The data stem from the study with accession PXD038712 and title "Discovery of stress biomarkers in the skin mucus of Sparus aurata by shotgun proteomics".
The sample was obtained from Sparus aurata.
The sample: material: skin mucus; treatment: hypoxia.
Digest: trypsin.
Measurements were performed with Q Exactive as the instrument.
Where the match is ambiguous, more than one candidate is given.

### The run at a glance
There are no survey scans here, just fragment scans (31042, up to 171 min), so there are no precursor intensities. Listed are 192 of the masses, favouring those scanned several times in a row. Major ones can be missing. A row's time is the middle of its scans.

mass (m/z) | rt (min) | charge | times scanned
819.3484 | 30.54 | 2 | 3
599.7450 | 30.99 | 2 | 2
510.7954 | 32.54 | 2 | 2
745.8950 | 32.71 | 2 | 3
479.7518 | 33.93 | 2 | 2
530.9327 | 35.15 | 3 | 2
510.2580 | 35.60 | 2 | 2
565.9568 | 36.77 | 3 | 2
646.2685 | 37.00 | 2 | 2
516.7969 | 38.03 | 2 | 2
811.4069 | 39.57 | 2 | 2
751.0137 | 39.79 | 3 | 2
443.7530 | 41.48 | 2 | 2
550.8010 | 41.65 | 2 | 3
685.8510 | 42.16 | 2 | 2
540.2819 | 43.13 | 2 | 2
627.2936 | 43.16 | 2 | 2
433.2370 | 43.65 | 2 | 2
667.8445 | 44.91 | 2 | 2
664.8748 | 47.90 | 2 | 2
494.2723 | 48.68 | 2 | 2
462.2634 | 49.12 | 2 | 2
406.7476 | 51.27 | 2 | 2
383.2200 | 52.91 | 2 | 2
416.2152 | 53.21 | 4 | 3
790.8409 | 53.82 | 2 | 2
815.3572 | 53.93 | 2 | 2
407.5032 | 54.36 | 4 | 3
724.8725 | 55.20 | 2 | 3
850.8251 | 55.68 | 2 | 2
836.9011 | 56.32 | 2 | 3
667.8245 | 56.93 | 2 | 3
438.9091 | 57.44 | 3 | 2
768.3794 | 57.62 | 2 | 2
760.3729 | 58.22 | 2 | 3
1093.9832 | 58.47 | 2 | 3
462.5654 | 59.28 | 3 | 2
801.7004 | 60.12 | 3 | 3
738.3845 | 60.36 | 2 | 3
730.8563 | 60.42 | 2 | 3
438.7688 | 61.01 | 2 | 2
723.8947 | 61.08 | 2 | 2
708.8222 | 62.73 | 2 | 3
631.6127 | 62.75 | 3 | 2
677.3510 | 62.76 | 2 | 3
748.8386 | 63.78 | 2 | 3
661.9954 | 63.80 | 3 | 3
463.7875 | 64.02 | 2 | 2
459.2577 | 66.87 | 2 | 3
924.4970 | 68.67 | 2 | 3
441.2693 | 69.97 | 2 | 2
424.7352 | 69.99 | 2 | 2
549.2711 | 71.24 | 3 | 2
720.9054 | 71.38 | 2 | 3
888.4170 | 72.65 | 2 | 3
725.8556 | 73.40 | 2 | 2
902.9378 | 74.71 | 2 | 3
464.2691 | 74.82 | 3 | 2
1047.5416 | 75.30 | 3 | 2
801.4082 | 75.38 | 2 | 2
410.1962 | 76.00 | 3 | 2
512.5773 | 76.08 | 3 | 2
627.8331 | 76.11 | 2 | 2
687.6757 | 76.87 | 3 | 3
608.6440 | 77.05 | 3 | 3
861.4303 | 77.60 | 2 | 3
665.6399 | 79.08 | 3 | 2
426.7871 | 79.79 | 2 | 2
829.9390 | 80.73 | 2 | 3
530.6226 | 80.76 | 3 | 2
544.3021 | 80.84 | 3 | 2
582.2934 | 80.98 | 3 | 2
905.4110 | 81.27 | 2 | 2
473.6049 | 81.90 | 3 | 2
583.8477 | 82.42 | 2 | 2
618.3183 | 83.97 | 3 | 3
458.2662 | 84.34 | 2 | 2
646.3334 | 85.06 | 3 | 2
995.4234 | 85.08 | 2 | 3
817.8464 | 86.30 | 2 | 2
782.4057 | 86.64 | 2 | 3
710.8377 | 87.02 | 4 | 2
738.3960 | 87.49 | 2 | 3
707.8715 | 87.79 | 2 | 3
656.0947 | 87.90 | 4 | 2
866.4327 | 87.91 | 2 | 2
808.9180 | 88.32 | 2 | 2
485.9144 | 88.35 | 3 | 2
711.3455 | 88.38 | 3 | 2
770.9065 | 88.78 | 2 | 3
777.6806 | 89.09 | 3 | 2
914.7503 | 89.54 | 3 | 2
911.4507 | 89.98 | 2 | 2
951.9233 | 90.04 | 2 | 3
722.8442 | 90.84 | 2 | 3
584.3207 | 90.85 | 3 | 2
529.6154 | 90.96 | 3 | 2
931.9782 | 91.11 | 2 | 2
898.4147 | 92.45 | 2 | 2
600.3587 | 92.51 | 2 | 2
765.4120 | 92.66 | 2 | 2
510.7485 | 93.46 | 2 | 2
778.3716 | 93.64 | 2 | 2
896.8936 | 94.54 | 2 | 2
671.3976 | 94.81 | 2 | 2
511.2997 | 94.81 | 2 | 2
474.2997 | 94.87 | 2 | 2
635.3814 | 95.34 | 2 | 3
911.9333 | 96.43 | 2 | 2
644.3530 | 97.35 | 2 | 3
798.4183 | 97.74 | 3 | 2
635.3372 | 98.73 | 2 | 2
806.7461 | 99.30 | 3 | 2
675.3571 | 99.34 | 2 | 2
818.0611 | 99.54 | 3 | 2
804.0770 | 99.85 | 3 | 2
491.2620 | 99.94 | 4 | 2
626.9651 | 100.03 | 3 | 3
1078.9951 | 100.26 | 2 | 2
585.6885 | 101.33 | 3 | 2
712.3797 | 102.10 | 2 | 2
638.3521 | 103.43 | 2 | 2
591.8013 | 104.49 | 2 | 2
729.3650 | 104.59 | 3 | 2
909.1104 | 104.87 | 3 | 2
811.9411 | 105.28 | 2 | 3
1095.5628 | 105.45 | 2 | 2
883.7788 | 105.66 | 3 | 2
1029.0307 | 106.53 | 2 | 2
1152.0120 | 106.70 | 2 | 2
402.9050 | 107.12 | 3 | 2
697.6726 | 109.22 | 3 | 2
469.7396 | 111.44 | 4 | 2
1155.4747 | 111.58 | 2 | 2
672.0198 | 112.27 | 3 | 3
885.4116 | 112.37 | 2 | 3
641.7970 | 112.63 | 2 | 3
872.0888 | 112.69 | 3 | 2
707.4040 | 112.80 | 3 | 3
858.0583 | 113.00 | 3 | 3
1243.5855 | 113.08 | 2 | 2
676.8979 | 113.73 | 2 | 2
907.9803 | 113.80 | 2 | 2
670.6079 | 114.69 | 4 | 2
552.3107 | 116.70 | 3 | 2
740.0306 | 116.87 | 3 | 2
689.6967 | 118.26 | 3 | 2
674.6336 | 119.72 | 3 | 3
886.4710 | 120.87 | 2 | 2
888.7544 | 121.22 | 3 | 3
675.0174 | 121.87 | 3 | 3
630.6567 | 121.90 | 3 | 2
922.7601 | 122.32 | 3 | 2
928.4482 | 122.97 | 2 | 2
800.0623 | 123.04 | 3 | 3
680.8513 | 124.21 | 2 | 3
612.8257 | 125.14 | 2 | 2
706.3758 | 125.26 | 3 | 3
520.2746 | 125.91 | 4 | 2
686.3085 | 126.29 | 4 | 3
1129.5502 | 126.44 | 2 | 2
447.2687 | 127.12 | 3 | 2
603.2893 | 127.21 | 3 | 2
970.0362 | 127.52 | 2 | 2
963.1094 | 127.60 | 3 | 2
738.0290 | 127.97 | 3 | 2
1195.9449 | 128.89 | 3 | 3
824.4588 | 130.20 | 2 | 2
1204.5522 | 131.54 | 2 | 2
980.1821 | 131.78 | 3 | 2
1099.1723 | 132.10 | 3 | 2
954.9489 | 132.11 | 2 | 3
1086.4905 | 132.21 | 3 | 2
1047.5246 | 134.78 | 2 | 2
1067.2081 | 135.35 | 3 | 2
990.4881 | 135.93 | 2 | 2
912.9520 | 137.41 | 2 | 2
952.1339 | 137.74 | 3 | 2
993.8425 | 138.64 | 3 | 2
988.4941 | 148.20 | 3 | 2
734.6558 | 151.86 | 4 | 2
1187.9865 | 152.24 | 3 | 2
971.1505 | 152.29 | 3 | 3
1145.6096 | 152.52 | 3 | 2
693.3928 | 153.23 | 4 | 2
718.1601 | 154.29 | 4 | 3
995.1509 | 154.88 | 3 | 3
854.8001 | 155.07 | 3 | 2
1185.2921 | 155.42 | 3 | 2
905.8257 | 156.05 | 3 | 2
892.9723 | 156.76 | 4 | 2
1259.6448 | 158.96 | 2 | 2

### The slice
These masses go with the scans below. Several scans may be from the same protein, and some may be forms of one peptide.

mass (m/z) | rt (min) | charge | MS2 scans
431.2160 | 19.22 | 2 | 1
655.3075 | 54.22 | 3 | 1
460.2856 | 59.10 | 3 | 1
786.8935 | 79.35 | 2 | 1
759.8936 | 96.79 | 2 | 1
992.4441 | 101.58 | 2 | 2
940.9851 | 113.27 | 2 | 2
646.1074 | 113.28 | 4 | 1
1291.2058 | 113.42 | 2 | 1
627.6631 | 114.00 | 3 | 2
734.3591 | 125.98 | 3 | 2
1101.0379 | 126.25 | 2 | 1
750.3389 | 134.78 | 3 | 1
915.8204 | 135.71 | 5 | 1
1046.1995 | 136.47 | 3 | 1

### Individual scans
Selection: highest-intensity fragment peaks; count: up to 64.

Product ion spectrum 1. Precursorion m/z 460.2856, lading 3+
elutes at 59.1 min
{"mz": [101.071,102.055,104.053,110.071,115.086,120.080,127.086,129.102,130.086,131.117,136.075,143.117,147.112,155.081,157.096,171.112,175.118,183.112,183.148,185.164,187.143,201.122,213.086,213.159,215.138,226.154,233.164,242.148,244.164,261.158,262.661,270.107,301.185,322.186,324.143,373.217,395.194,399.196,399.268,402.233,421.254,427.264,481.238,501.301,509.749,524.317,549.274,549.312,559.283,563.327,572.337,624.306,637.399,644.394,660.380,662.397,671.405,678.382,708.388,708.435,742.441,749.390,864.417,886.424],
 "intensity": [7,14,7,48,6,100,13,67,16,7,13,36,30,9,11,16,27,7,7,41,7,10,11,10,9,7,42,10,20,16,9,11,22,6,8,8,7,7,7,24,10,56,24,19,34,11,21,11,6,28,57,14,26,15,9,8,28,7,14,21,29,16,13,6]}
ID: KAGVAPLAVAVTGPK
Assignment confidence: 99%
Fragment assignments: 147.112 -> y1, 244.164 -> y2, 301.185 -> y3, 402.233 -> y4, 501.301 -> y5, 572.337 -> y6, 671.405 -> y7, 742.441 -> y8, 427.264 -> b5, 524.317 -> b6, 262.661 -> b6^2, 637.399 -> b7, 708.435 -> b8, 129.102 -> y1-H2O, 130.086 -> y1-NH3, 226.154 -> y2-H2O, 242.148 -> y5-H2O^2, 183.112 -> b2-NH3, 120.080 -> b3-H2O^2, 399.268 -> a5

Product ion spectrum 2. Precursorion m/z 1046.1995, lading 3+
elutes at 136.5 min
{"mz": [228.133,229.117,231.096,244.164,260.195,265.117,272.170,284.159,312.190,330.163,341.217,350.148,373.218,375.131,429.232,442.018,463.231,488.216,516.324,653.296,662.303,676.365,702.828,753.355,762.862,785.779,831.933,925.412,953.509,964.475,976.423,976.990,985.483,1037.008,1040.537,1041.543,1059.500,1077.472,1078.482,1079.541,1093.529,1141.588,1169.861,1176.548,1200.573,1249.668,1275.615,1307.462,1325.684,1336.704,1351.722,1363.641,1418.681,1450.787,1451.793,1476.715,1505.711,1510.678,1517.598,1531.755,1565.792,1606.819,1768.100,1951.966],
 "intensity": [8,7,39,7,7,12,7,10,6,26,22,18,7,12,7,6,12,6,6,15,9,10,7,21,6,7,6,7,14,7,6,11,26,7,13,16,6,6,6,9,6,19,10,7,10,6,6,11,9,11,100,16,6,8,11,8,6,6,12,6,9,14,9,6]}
ID: TEVVDNKDGTYTVTYVPLTSGMYTLQLK
Assignment confidence: 90%
Fragment assignments: 260.195 -> y2, 953.509 -> y8, 1040.537 -> y9, 1141.588 -> y10, 1351.722 -> y12, 676.365 -> y12^2, 1450.787 -> y13, 231.096 -> b2, 330.163 -> b3, 429.232 -> b4, 1059.500 -> b10, 662.303 -> b12^2, 653.296 -> b12-H2O^2, 702.828 -> b13-H2O^2, 1505.711 -> b14-H2O, 753.355 -> b14-H2O^2, 229.117 -> internal EV, 265.117 -> internal TY, 312.190 -> internal PLT, 1041.543 -> y9 iso1, 1451.793 -> y13 iso1

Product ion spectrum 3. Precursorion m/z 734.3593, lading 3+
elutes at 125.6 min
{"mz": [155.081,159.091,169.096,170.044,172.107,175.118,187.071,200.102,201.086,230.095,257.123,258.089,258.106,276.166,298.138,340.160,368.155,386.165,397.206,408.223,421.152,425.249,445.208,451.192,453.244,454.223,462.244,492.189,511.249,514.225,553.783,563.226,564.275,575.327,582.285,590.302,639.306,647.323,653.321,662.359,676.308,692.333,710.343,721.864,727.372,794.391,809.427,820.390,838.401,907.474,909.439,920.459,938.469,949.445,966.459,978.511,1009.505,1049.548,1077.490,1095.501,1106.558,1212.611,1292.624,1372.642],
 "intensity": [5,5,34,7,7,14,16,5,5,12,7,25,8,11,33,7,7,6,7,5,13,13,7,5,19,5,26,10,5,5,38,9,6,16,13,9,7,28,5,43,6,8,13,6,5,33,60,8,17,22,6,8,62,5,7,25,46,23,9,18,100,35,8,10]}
ID: AGGPGLEGAQAGEPAEFSIWTR
Assignment confidence: 99%
Fragment assignments: 175.118 -> y1, 276.166 -> y2, 462.244 -> y3, 575.327 -> y4, 662.359 -> y5, 809.427 -> y6, 938.469 -> y7, 1009.505 -> y8, 1106.558 -> y9, 553.783 -> y9^2, 1292.624 -> y11, 340.160 -> b5, 453.244 -> b6, 582.285 -> b7, 639.306 -> b8, 710.343 -> b9, 838.401 -> b10, 909.439 -> b11, 966.459 -> b12, 1095.501 -> b13, 920.459 -> y7-H2O, 564.275 -> b7-H2O, 692.333 -> b9-H2O, 820.390 -> b10-H2O, 1077.490 -> b13-H2O, 425.249 -> a6, 155.081 -> internal GP, 169.096 -> internal PA, 172.107 -> internal AQ-CO, 187.071 -> internal EG, 200.102 -> internal AQ, 201.086 -> internal AE, 257.123 -> internal GAQ, 258.106 -> internal EGA, 298.138 -> internal EPA, 386.165 -> internal EGAQ, 397.206 -> internal PGLE, 445.208 -> internal PAEF, 159.091 -> immonium W

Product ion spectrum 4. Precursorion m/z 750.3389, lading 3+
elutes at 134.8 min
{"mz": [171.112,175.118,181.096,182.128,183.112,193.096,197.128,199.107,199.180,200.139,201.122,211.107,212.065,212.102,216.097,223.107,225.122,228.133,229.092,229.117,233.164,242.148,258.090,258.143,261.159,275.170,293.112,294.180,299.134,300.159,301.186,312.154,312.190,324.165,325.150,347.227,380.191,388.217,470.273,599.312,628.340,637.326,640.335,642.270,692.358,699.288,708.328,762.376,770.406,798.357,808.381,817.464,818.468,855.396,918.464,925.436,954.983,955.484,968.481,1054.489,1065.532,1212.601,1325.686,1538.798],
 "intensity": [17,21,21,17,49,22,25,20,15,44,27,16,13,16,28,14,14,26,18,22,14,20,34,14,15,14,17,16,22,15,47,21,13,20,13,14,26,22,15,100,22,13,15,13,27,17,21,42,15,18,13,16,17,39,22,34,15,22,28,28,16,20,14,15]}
ID: [-17.0265]-QISSQDGVFSYEYYPNSPGK
Assignment confidence: 99%
Fragment assignments: 301.186 -> y3, 388.217 -> y4, 599.312 -> y6, 300.159 -> y6^2, 762.376 -> y7, 925.436 -> y8, 225.122 -> b2, 312.154 -> b3, 642.270 -> b6, 699.288 -> b7, 798.357 -> b8, 197.128 -> a2, 299.134 -> internal PNS

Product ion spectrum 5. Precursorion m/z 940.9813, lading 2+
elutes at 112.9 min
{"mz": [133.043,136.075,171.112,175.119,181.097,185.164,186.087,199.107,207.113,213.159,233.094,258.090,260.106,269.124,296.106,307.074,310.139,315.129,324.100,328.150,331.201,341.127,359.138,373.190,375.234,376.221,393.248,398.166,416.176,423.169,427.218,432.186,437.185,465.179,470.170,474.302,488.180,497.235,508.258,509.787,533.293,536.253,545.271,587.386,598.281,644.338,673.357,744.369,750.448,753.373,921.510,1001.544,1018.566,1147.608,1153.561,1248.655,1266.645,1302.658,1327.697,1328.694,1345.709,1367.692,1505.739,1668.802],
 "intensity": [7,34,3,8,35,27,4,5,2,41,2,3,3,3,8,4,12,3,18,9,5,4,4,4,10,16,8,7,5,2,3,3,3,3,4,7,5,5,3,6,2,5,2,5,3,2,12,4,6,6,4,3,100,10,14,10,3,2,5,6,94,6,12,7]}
ID: VIYC[+57.0215]PTEPGNYIVSIR
Assignment confidence: 99%
Fragment assignments: 175.119 -> y1, 375.234 -> y3, 474.302 -> y4, 587.386 -> y5, 750.448 -> y6, 921.510 -> y8, 1018.566 -> y9, 509.787 -> y9^2, 1147.608 -> y10, 1248.655 -> y11, 1345.709 -> y12, 673.357 -> y12^2, 1505.739 -> y13, 753.373 -> y13^2, 1668.802 -> y14, 213.159 -> b2, 376.221 -> b3, 536.253 -> b4, 1001.544 -> y9-NH3, 1327.697 -> y12-H2O, 744.369 -> y13-H2O^2, 185.164 -> a2, 508.258 -> a4, 171.112 -> internal PT-CO, 181.097 -> internal PT-H2O, 199.107 -> internal PT, 258.090 -> internal C[+57.0215]P, 269.124 -> internal PGN, 296.106 -> internal YC[+57.0215]-CO, 310.139 -> internal PTE-H2O, 324.100 -> internal YC[+57.0215], 328.150 -> internal PTE, 341.127 -> internal C[+57.0215]PT-H2O, 359.138 -> internal C[+57.0215]PT, 398.166 -> internal EPGN, 432.186 -> internal PGNY, 437.185 -> internal IYC[+57.0215], 488.180 -> internal C[+57.0215]PTE, 545.271 -> internal PGNYI, 644.338 -> internal PGNYIV, 133.043 -> immonium C(cam), 136.075 -> immonium Y, 1328.694 -> y12-H2O iso1

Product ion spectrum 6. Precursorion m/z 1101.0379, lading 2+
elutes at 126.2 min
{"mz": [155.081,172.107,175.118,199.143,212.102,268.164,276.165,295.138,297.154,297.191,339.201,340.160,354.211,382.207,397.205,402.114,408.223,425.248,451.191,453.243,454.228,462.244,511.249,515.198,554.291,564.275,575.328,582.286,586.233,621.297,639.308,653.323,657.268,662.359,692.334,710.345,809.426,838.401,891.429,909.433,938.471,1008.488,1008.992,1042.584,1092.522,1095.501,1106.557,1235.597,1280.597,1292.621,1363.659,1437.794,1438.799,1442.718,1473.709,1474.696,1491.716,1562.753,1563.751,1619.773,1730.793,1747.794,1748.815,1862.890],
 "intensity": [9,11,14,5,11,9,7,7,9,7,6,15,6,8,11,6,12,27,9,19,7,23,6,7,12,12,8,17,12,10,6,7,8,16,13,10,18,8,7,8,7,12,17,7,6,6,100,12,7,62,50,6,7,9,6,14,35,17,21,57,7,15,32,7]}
The same neutral mass as scan 3, in a different charge state. The peaks in common include scan 3's y2, y3, y4, y5, y6, y7, y9 and y11.
ID: AGGPGLEGAQAGEPAEFSIWTR
Assignment confidence: 99%
Fragment assignments: 175.118 -> y1, 276.165 -> y2, 462.244 -> y3, 575.328 -> y4, 662.359 -> y5, 809.426 -> y6, 938.471 -> y7, 1106.557 -> y9, 1235.597 -> y10, 1292.621 -> y11, 1363.659 -> y12, 1491.716 -> y13, 1562.753 -> y14, 1619.773 -> y15, 1748.815 -> y16, 1008.488 -> y19^2, 340.160 -> b5, 453.243 -> b6, 582.286 -> b7, 639.308 -> b8, 710.345 -> b9, 838.401 -> b10, 909.433 -> b11, 1095.501 -> b13, 1473.709 -> y13-H2O, 1474.696 -> y13-NH3, 1730.793 -> y16-H2O, 564.275 -> b7-H2O, 621.297 -> b8-H2O, 692.334 -> b9-H2O, 891.429 -> b11-H2O, 425.248 -> a6, 554.291 -> a7, 1092.522 -> parent-NH3^2, 155.081 -> internal GP, 212.102 -> internal GGP, 268.164 -> internal PGL, 397.205 -> internal PGLE, 454.228 -> internal PGLEG, 1008.992 -> y19^2 iso1, 1563.751 -> y14 iso1

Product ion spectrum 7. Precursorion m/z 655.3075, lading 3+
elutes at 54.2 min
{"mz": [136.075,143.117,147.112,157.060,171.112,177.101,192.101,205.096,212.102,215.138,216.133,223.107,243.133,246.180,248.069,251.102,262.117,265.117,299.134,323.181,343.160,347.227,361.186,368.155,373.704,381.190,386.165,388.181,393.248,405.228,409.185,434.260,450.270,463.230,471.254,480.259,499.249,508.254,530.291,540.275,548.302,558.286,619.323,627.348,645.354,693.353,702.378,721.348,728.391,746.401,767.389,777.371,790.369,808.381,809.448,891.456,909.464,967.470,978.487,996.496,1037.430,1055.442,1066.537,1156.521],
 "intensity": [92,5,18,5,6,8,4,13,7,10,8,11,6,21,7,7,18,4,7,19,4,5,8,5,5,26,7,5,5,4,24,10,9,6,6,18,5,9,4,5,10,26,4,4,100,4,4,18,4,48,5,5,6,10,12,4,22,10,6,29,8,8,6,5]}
ID: SKGDGLYSC[+57.0215]SYTPNSSLK
Assignment confidence: 99%
Fragment assignments: 147.112 -> y1, 347.227 -> y3, 434.260 -> y4, 548.302 -> y5, 645.354 -> y6, 323.181 -> y6^2, 746.401 -> y7, 373.704 -> y7^2, 909.464 -> y8, 996.496 -> y9, 1156.521 -> y10, 216.133 -> b2, 388.181 -> b4, 223.107 -> b5^2, 558.286 -> b6, 721.348 -> b7, 808.381 -> b8, 1055.442 -> b10, 530.291 -> y5-H2O, 627.348 -> y6-H2O, 728.391 -> y7-H2O, 891.456 -> y8-H2O, 978.487 -> y9-H2O, 540.275 -> b6-H2O, 790.369 -> b8-H2O, 1037.430 -> b10-H2O, 693.353 -> a7, 143.117 -> internal GL-CO, 171.112 -> internal GL, 212.102 -> internal PN, 248.069 -> internal SC[+57.0215], 251.102 -> internal YS, 265.117 -> internal YT, 299.134 -> internal PNS, 343.160 -> internal GDGL, 386.165 -> internal PNSS, 499.249 -> internal PNSSL, 136.075 -> immonium Y

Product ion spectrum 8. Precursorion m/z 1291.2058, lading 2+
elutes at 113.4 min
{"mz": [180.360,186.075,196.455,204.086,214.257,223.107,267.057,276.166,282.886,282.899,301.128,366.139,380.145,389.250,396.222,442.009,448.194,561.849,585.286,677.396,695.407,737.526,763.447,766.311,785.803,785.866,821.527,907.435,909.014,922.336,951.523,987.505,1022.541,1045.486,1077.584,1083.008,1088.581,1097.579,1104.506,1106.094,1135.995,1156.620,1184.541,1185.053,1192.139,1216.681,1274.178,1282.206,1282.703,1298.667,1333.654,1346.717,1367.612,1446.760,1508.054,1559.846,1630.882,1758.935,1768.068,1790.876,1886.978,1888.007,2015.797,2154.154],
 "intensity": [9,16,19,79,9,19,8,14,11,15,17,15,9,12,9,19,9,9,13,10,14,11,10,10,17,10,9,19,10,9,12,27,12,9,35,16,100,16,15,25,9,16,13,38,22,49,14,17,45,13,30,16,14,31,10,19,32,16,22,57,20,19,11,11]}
ID: VVATGPGLQQALTEKPNNFNIITR
Assignment confidence: 99%
Fragment assignments: 276.166 -> y2, 389.250 -> y3, 763.447 -> y6, 1088.581 -> y9, 1216.681 -> y10, 1446.760 -> y12, 1559.846 -> y13, 1630.882 -> y14, 1758.935 -> y15, 1886.978 -> y16, 2154.154 -> y19, 1077.584 -> y19^2, 1106.094 -> y20^2, 1156.620 -> y21^2, 1192.139 -> y22^2, 695.407 -> b8, 951.523 -> b10, 1097.579 -> y20-NH3^2, 677.396 -> b8-H2O, 1282.206 -> parent-H2O^2, 1282.703 -> parent-NH3^2, 396.222 -> internal PGLQ

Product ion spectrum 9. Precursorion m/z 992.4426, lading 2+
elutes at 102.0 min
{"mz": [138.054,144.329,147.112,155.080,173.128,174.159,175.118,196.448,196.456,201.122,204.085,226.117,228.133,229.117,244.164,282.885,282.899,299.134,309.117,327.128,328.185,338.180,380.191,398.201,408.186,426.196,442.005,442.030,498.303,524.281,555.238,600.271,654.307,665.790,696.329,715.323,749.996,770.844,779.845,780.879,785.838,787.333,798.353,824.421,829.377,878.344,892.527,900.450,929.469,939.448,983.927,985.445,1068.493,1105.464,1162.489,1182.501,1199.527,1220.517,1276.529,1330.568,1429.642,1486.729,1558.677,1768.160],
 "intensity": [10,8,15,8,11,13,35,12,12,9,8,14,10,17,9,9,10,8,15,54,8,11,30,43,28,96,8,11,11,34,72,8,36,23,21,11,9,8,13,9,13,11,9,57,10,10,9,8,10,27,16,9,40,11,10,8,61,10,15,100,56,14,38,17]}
ID: [-17.0265]-QNTVEVMMEDKGDSVYR
Assignment confidence: 99%
Fragment assignments: 175.118 -> y1, 338.180 -> y2, 524.281 -> y4, 696.329 -> y6, 824.421 -> y7, 939.448 -> y8, 1068.493 -> y9, 1199.527 -> y10, 600.271 -> y10^2, 1330.568 -> y11, 665.790 -> y11^2, 1429.642 -> y12, 715.323 -> y12^2, 1558.677 -> y13, 779.845 -> y13^2, 829.377 -> y14^2, 327.128 -> b3, 426.196 -> b4, 555.238 -> b5, 654.307 -> b6, 1182.501 -> y10-NH3, 770.844 -> y13-H2O^2, 309.117 -> b3-H2O, 408.186 -> b4-H2O, 299.134 -> a3, 398.201 -> a4, 983.927 -> parent-NH3^2, 173.128 -> internal TV-CO, 201.122 -> internal TV, 229.117 -> internal VE, 328.185 -> internal VEV

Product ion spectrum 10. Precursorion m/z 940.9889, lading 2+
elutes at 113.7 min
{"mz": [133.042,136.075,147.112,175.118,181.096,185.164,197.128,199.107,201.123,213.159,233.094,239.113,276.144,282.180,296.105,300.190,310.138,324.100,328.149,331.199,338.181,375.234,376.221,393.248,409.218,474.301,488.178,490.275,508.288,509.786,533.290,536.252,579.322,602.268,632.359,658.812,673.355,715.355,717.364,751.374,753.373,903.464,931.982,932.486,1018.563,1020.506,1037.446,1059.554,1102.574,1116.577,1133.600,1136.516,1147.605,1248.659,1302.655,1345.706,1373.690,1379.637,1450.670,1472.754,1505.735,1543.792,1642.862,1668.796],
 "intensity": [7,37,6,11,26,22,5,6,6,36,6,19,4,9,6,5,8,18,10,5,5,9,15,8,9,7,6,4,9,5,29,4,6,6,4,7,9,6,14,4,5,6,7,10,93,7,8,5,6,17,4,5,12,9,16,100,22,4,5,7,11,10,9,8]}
ID: HTVAVAWGGVSVPNSPFR
Assignment confidence: 99%
Fragment assignments: 175.118 -> y1, 717.364 -> y6, 903.464 -> y8, 1059.554 -> y10, 1116.577 -> y11, 1302.655 -> y12, 1373.690 -> y13, 1472.754 -> y14, 1543.792 -> y15, 1642.862 -> y16, 239.113 -> b2, 338.181 -> b3, 409.218 -> b4, 508.288 -> b5, 579.322 -> b6, 490.275 -> b5-H2O, 931.982 -> parent-H2O^2, 932.486 -> parent-H2O^2 iso1

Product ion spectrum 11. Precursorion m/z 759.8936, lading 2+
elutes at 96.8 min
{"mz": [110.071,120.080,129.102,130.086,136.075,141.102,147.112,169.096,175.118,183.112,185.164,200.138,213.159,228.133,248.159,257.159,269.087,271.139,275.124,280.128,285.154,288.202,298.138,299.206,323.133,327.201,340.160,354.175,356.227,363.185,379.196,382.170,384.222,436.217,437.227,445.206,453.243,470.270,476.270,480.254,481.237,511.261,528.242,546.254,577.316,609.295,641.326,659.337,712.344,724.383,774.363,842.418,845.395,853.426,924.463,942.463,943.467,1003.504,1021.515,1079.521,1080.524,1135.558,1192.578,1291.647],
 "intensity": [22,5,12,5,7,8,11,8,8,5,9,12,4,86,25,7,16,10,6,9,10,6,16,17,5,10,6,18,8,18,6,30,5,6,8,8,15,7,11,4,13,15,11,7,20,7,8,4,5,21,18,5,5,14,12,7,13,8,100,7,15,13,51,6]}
ID: GGLVGNPAEFTIDTK
Assignment confidence: 99%
Fragment assignments: 147.112 -> y1, 248.159 -> y2, 363.185 -> y3, 476.270 -> y4, 577.316 -> y5, 724.383 -> y6, 853.426 -> y7, 924.463 -> y8, 1021.515 -> y9, 511.261 -> y9^2, 1135.558 -> y10, 1192.578 -> y11, 1291.647 -> y12, 228.133 -> b3, 327.201 -> b4, 384.222 -> b5, 942.463 -> b10, 129.102 -> y1-H2O, 130.086 -> y1-NH3, 1003.504 -> y9-H2O, 480.254 -> b6-H2O, 481.237 -> b6-NH3, 200.138 -> a3, 299.206 -> a4, 356.227 -> a5, 141.102 -> internal PA-CO, 169.096 -> internal PA, 185.164 -> internal LV-CO, 213.159 -> internal LV, 271.139 -> internal VGN, 280.128 -> internal PAE-H2O, 298.138 -> internal PAE, 340.160 -> internal GNPA, 445.206 -> internal PAEF, 546.254 -> internal PAEFT, 659.337 -> internal PAEFTI, 120.080 -> immonium F

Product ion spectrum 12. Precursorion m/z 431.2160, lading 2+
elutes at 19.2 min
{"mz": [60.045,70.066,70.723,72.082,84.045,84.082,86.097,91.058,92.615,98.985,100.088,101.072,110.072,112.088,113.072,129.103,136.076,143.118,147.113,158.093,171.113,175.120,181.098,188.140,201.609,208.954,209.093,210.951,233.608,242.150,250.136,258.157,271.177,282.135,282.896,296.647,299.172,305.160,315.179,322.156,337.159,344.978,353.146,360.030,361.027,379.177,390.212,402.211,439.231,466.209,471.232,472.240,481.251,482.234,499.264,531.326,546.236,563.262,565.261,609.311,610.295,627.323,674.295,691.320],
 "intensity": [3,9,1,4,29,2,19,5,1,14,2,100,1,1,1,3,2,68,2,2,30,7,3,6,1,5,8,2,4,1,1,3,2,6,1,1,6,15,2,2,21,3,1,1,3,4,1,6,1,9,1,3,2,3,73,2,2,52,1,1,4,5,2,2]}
ID: GLQPSGM[+15.9949]R
Assignment confidence: 99%
Fragment assignments: 175.120 -> y1, 322.156 -> y2, 379.177 -> y3, 466.209 -> y4, 233.608 -> y4^2, 563.262 -> y5, 282.135 -> y5^2, 691.320 -> y6, 171.113 -> b2, 299.172 -> b3, 158.093 -> y1-NH3, 258.157 -> y2-CH4SO, 315.179 -> y3-CH4SO, 402.211 -> y4-CH4SO, 201.609 -> y4-CH4SO^2, 499.264 -> y5-CH4SO, 546.236 -> y5-NH3, 250.136 -> y5-CH4SO^2, 627.323 -> y6-CH4SO, 674.295 -> y6-NH3, 337.159 -> y6-H2O^2, 143.118 -> a2, 271.177 -> a3, 242.150 -> internal LQ, 60.045 -> immonium S, 70.066 -> immonium P, 84.045 -> immonium Q-NH3, 86.097 -> immonium L/I, 101.072 -> immonium Q, 112.088 -> immonium R-NH3

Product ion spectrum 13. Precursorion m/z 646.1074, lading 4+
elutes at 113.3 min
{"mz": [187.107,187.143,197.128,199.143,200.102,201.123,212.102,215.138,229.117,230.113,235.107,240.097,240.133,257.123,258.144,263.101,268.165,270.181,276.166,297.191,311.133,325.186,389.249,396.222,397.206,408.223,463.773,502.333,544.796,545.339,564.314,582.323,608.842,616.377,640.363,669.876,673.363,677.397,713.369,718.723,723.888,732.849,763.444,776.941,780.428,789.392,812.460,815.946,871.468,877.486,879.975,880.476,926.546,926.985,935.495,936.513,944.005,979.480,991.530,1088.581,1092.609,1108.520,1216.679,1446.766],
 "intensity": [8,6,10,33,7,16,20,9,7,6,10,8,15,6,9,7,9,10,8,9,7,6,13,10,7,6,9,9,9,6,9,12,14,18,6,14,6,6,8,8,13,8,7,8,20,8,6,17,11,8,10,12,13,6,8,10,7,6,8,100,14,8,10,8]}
The same neutral mass as scan 8, at another charge and at about the same time. Recurring here: scan 8's y2, y3, y6, y9, y10 and y12.
ID: VVATGPGLQQALTEKPNNFNIITR
Assignment confidence: 99%
Fragment assignments: 276.166 -> y2, 389.249 -> y3, 502.333 -> y4, 616.377 -> y5, 763.444 -> y6, 877.486 -> y7, 991.530 -> y8, 1088.581 -> y9, 544.796 -> y9^2, 1216.679 -> y10, 608.842 -> y10^2, 673.363 -> y11^2, 1446.766 -> y12, 723.888 -> y12^2, 780.428 -> y13^2, 815.946 -> y14^2, 879.975 -> y15^2, 944.005 -> y16^2, 718.723 -> y19^3, 199.143 -> b2, 270.181 -> b3, 582.323 -> b7, 871.468 -> y15-NH3^2, 935.495 -> y16-NH3^2, 564.314 -> b7-H2O, 677.397 -> b8-H2O, 187.143 -> internal LT-CO, 197.128 -> internal LT-H2O, 200.102 -> internal QA, 212.102 -> internal PN, 215.138 -> internal LT, 230.113 -> internal ATG, 240.133 -> internal EK-H2O, 257.123 -> internal QQ, 258.144 -> internal EK, 268.165 -> internal PGL, 325.186 -> internal GPGL, 396.222 -> internal PGLQ, 880.476 -> y15^2 iso1

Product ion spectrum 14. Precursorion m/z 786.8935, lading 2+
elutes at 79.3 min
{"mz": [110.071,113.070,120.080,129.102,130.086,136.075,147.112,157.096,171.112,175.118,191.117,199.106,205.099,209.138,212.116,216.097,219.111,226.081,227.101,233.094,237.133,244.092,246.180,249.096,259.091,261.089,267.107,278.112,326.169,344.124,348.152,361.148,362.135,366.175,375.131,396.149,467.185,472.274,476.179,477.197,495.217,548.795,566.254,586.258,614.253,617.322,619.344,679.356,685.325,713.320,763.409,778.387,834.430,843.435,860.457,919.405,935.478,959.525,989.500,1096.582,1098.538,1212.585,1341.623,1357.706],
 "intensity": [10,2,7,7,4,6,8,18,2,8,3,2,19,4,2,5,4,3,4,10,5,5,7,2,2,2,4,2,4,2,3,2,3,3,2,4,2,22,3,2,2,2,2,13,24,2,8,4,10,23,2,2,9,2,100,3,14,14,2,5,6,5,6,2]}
ID: FAEEHVPGSPFTVR
Assignment confidence: 99%
Fragment assignments: 175.118 -> y1, 763.409 -> y7, 860.457 -> y8, 959.525 -> y9, 1096.582 -> y10, 548.795 -> y10^2, 219.111 -> b2, 348.152 -> b3, 477.197 -> b4, 614.253 -> b5, 713.320 -> b6, 843.435 -> y8-NH3, 191.117 -> a2, 586.258 -> a5, 685.325 -> a6, 209.138 -> internal HV-CO, 237.133 -> internal HV, 249.096 -> internal EH-H2O, 259.091 -> internal EE, 267.107 -> internal EH, 366.175 -> internal EHV, 396.149 -> internal EEH, 467.185 -> internal AEEH, 495.217 -> internal EEHV, 110.071 -> immonium H, 120.080 -> immonium F
Probable co-eluting peptide: TMENYTSQFPEVK, 2+, precursor 787.36. Ions: 147.112 -> y1, 233.094 -> b2, 246.180 -> y2, 362.135 -> b3, 472.274 -> y4, 476.179 -> b4, 619.344 -> y5, 834.430 -> y7, 935.478 -> y8, 1098.538 -> y9, 1212.585 -> y10, 1341.623 -> y11

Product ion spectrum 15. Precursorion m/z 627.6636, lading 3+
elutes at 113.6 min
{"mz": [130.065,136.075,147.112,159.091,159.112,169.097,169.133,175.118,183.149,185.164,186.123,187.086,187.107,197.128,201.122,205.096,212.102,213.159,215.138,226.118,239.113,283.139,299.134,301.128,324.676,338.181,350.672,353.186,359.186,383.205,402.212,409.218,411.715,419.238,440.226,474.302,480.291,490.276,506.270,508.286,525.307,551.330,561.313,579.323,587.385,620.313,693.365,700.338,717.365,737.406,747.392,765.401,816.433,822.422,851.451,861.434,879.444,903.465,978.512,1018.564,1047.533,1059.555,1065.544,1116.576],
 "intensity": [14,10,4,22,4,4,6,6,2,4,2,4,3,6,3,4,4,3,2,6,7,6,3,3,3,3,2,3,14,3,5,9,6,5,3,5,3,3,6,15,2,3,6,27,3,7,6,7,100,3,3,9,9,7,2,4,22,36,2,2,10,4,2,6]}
The same neutral mass as scan 10, at another charge and at about the same time. Recurring here: that scan's b4, b5, b6, y1, y6, y8, y10 and y11.
ID: HTVAVAWGGVSVPNSPFR
Assignment confidence: 99%
Fragment assignments: 175.118 -> y1, 419.238 -> y3, 506.270 -> y4, 620.313 -> y5, 717.365 -> y6, 359.186 -> y6^2, 816.433 -> y7, 903.465 -> y8, 1059.555 -> y10, 1116.576 -> y11, 239.113 -> b2, 338.181 -> b3, 409.218 -> b4, 508.286 -> b5, 579.323 -> b6, 765.401 -> b7, 383.205 -> b7^2, 822.422 -> b8, 411.715 -> b8^2, 879.444 -> b9, 440.226 -> b9^2, 978.512 -> b10, 1065.544 -> b11, 402.212 -> y3-NH3, 700.338 -> y6-NH3, 350.672 -> y6-NH3^2, 490.276 -> b5-H2O, 561.313 -> b6-H2O, 747.392 -> b7-H2O, 861.434 -> b9-H2O, 1047.533 -> b11-H2O, 480.291 -> a5, 551.330 -> a6, 737.406 -> a7, 851.451 -> a9, 159.112 -> internal VS-CO, 169.097 -> internal VS-H2O, 169.133 -> internal VP-CO, 187.107 -> internal VS, 197.128 -> internal VP, 201.122 -> internal TV, 212.102 -> internal PN, 299.134 -> internal PNS, 301.128 -> internal WGG, 159.091 -> immonium W

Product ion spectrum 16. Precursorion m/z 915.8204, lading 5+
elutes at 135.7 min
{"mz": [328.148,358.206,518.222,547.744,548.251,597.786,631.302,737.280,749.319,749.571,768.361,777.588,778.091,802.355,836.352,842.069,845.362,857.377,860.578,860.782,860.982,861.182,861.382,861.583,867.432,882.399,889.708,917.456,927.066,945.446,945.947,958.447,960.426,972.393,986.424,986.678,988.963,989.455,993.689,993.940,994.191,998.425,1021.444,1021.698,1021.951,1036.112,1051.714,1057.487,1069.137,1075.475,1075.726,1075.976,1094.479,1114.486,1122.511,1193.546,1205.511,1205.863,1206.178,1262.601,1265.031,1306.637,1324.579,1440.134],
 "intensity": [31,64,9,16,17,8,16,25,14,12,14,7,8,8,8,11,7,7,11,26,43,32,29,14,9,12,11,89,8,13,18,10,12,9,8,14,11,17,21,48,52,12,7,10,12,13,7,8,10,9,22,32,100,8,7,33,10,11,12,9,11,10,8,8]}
ID: YLPTEPGEYAIHVTC[+57.0215]DEEDIEHSPFMAHIVPDNHASDPNK
Assignment confidence: 90%
Fragment assignments: 358.206 -> y3, 631.302 -> y6, 768.361 -> y7, 882.399 -> y8, 1094.479 -> y10, 547.744 -> y10^2, 1193.546 -> y11, 1306.637 -> y12, 945.446 -> y17^2, 988.963 -> y18^2, 1057.487 -> y19^2, 1114.486 -> y29^3, 1324.579 -> y35^3, 860.578 -> y38^5, 328.148 -> internal PTE, 518.222 -> internal PGEYA, 860.782 -> y38^5 iso1, 860.982 -> y38^5 iso2, 861.182 -> y38^5 iso3, 945.947 -> y17^2 iso1

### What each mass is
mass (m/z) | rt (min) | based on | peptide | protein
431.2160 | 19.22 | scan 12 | GLQPSGM[+15.9949]R | FLNB
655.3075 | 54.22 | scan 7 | SKGDGLYSC[+57.0215]SYTPNSSLK | FLNB
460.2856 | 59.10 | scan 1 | KAGVAPLAVAVTGPK | FLNB
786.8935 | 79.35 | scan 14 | FAEEHVPGSPFTVR | FLNB
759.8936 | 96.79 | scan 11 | GGLVGNPAEFTIDTK | FLNB
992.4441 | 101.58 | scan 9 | [-17.0265]-QNTVEVMMEDKGDSVYR | FLNB
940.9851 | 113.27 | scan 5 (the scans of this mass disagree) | VIYC[+57.0215]PTEPGNYIVSIR | FLNB
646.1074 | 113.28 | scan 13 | VVATGPGLQQALTEKPNNFNIITR | FLNB
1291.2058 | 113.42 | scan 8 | VVATGPGLQQALTEKPNNFNIITR | FLNB
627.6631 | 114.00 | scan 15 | HTVAVAWGGVSVPNSPFR | FLNB
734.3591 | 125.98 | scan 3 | AGGPGLEGAQAGEPAEFSIWTR | FLNB
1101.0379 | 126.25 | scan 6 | AGGPGLEGAQAGEPAEFSIWTR | FLNB
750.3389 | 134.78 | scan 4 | [-17.0265]-QISSQDGVFSYEYYPNSPGK | FLNB
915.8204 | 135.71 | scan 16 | YLPTEPGEYAIHVTC[+57.0215]DEEDIEHSPFMAHIVPDNHASDPNK | FLNB
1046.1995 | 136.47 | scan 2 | TEVVDNKDGTYTVTYVPLTSGMYTLQLK | FLNB

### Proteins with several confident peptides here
- Scans 1, 2, 3, 4, 5, 6, 7, 8, 9, 10, 11, 12, 13, 14, 15 and 16: 13 peptides of Filamin B (FLNB, A0A671XU40). These scans cover residues 397-413, 459-466, 501-520, 606-645, 696-731, 1046-1060, 1177-1204, 1328-1351, 1446-1460, 2060-2089 and 2199-2220 of its 2605 residues.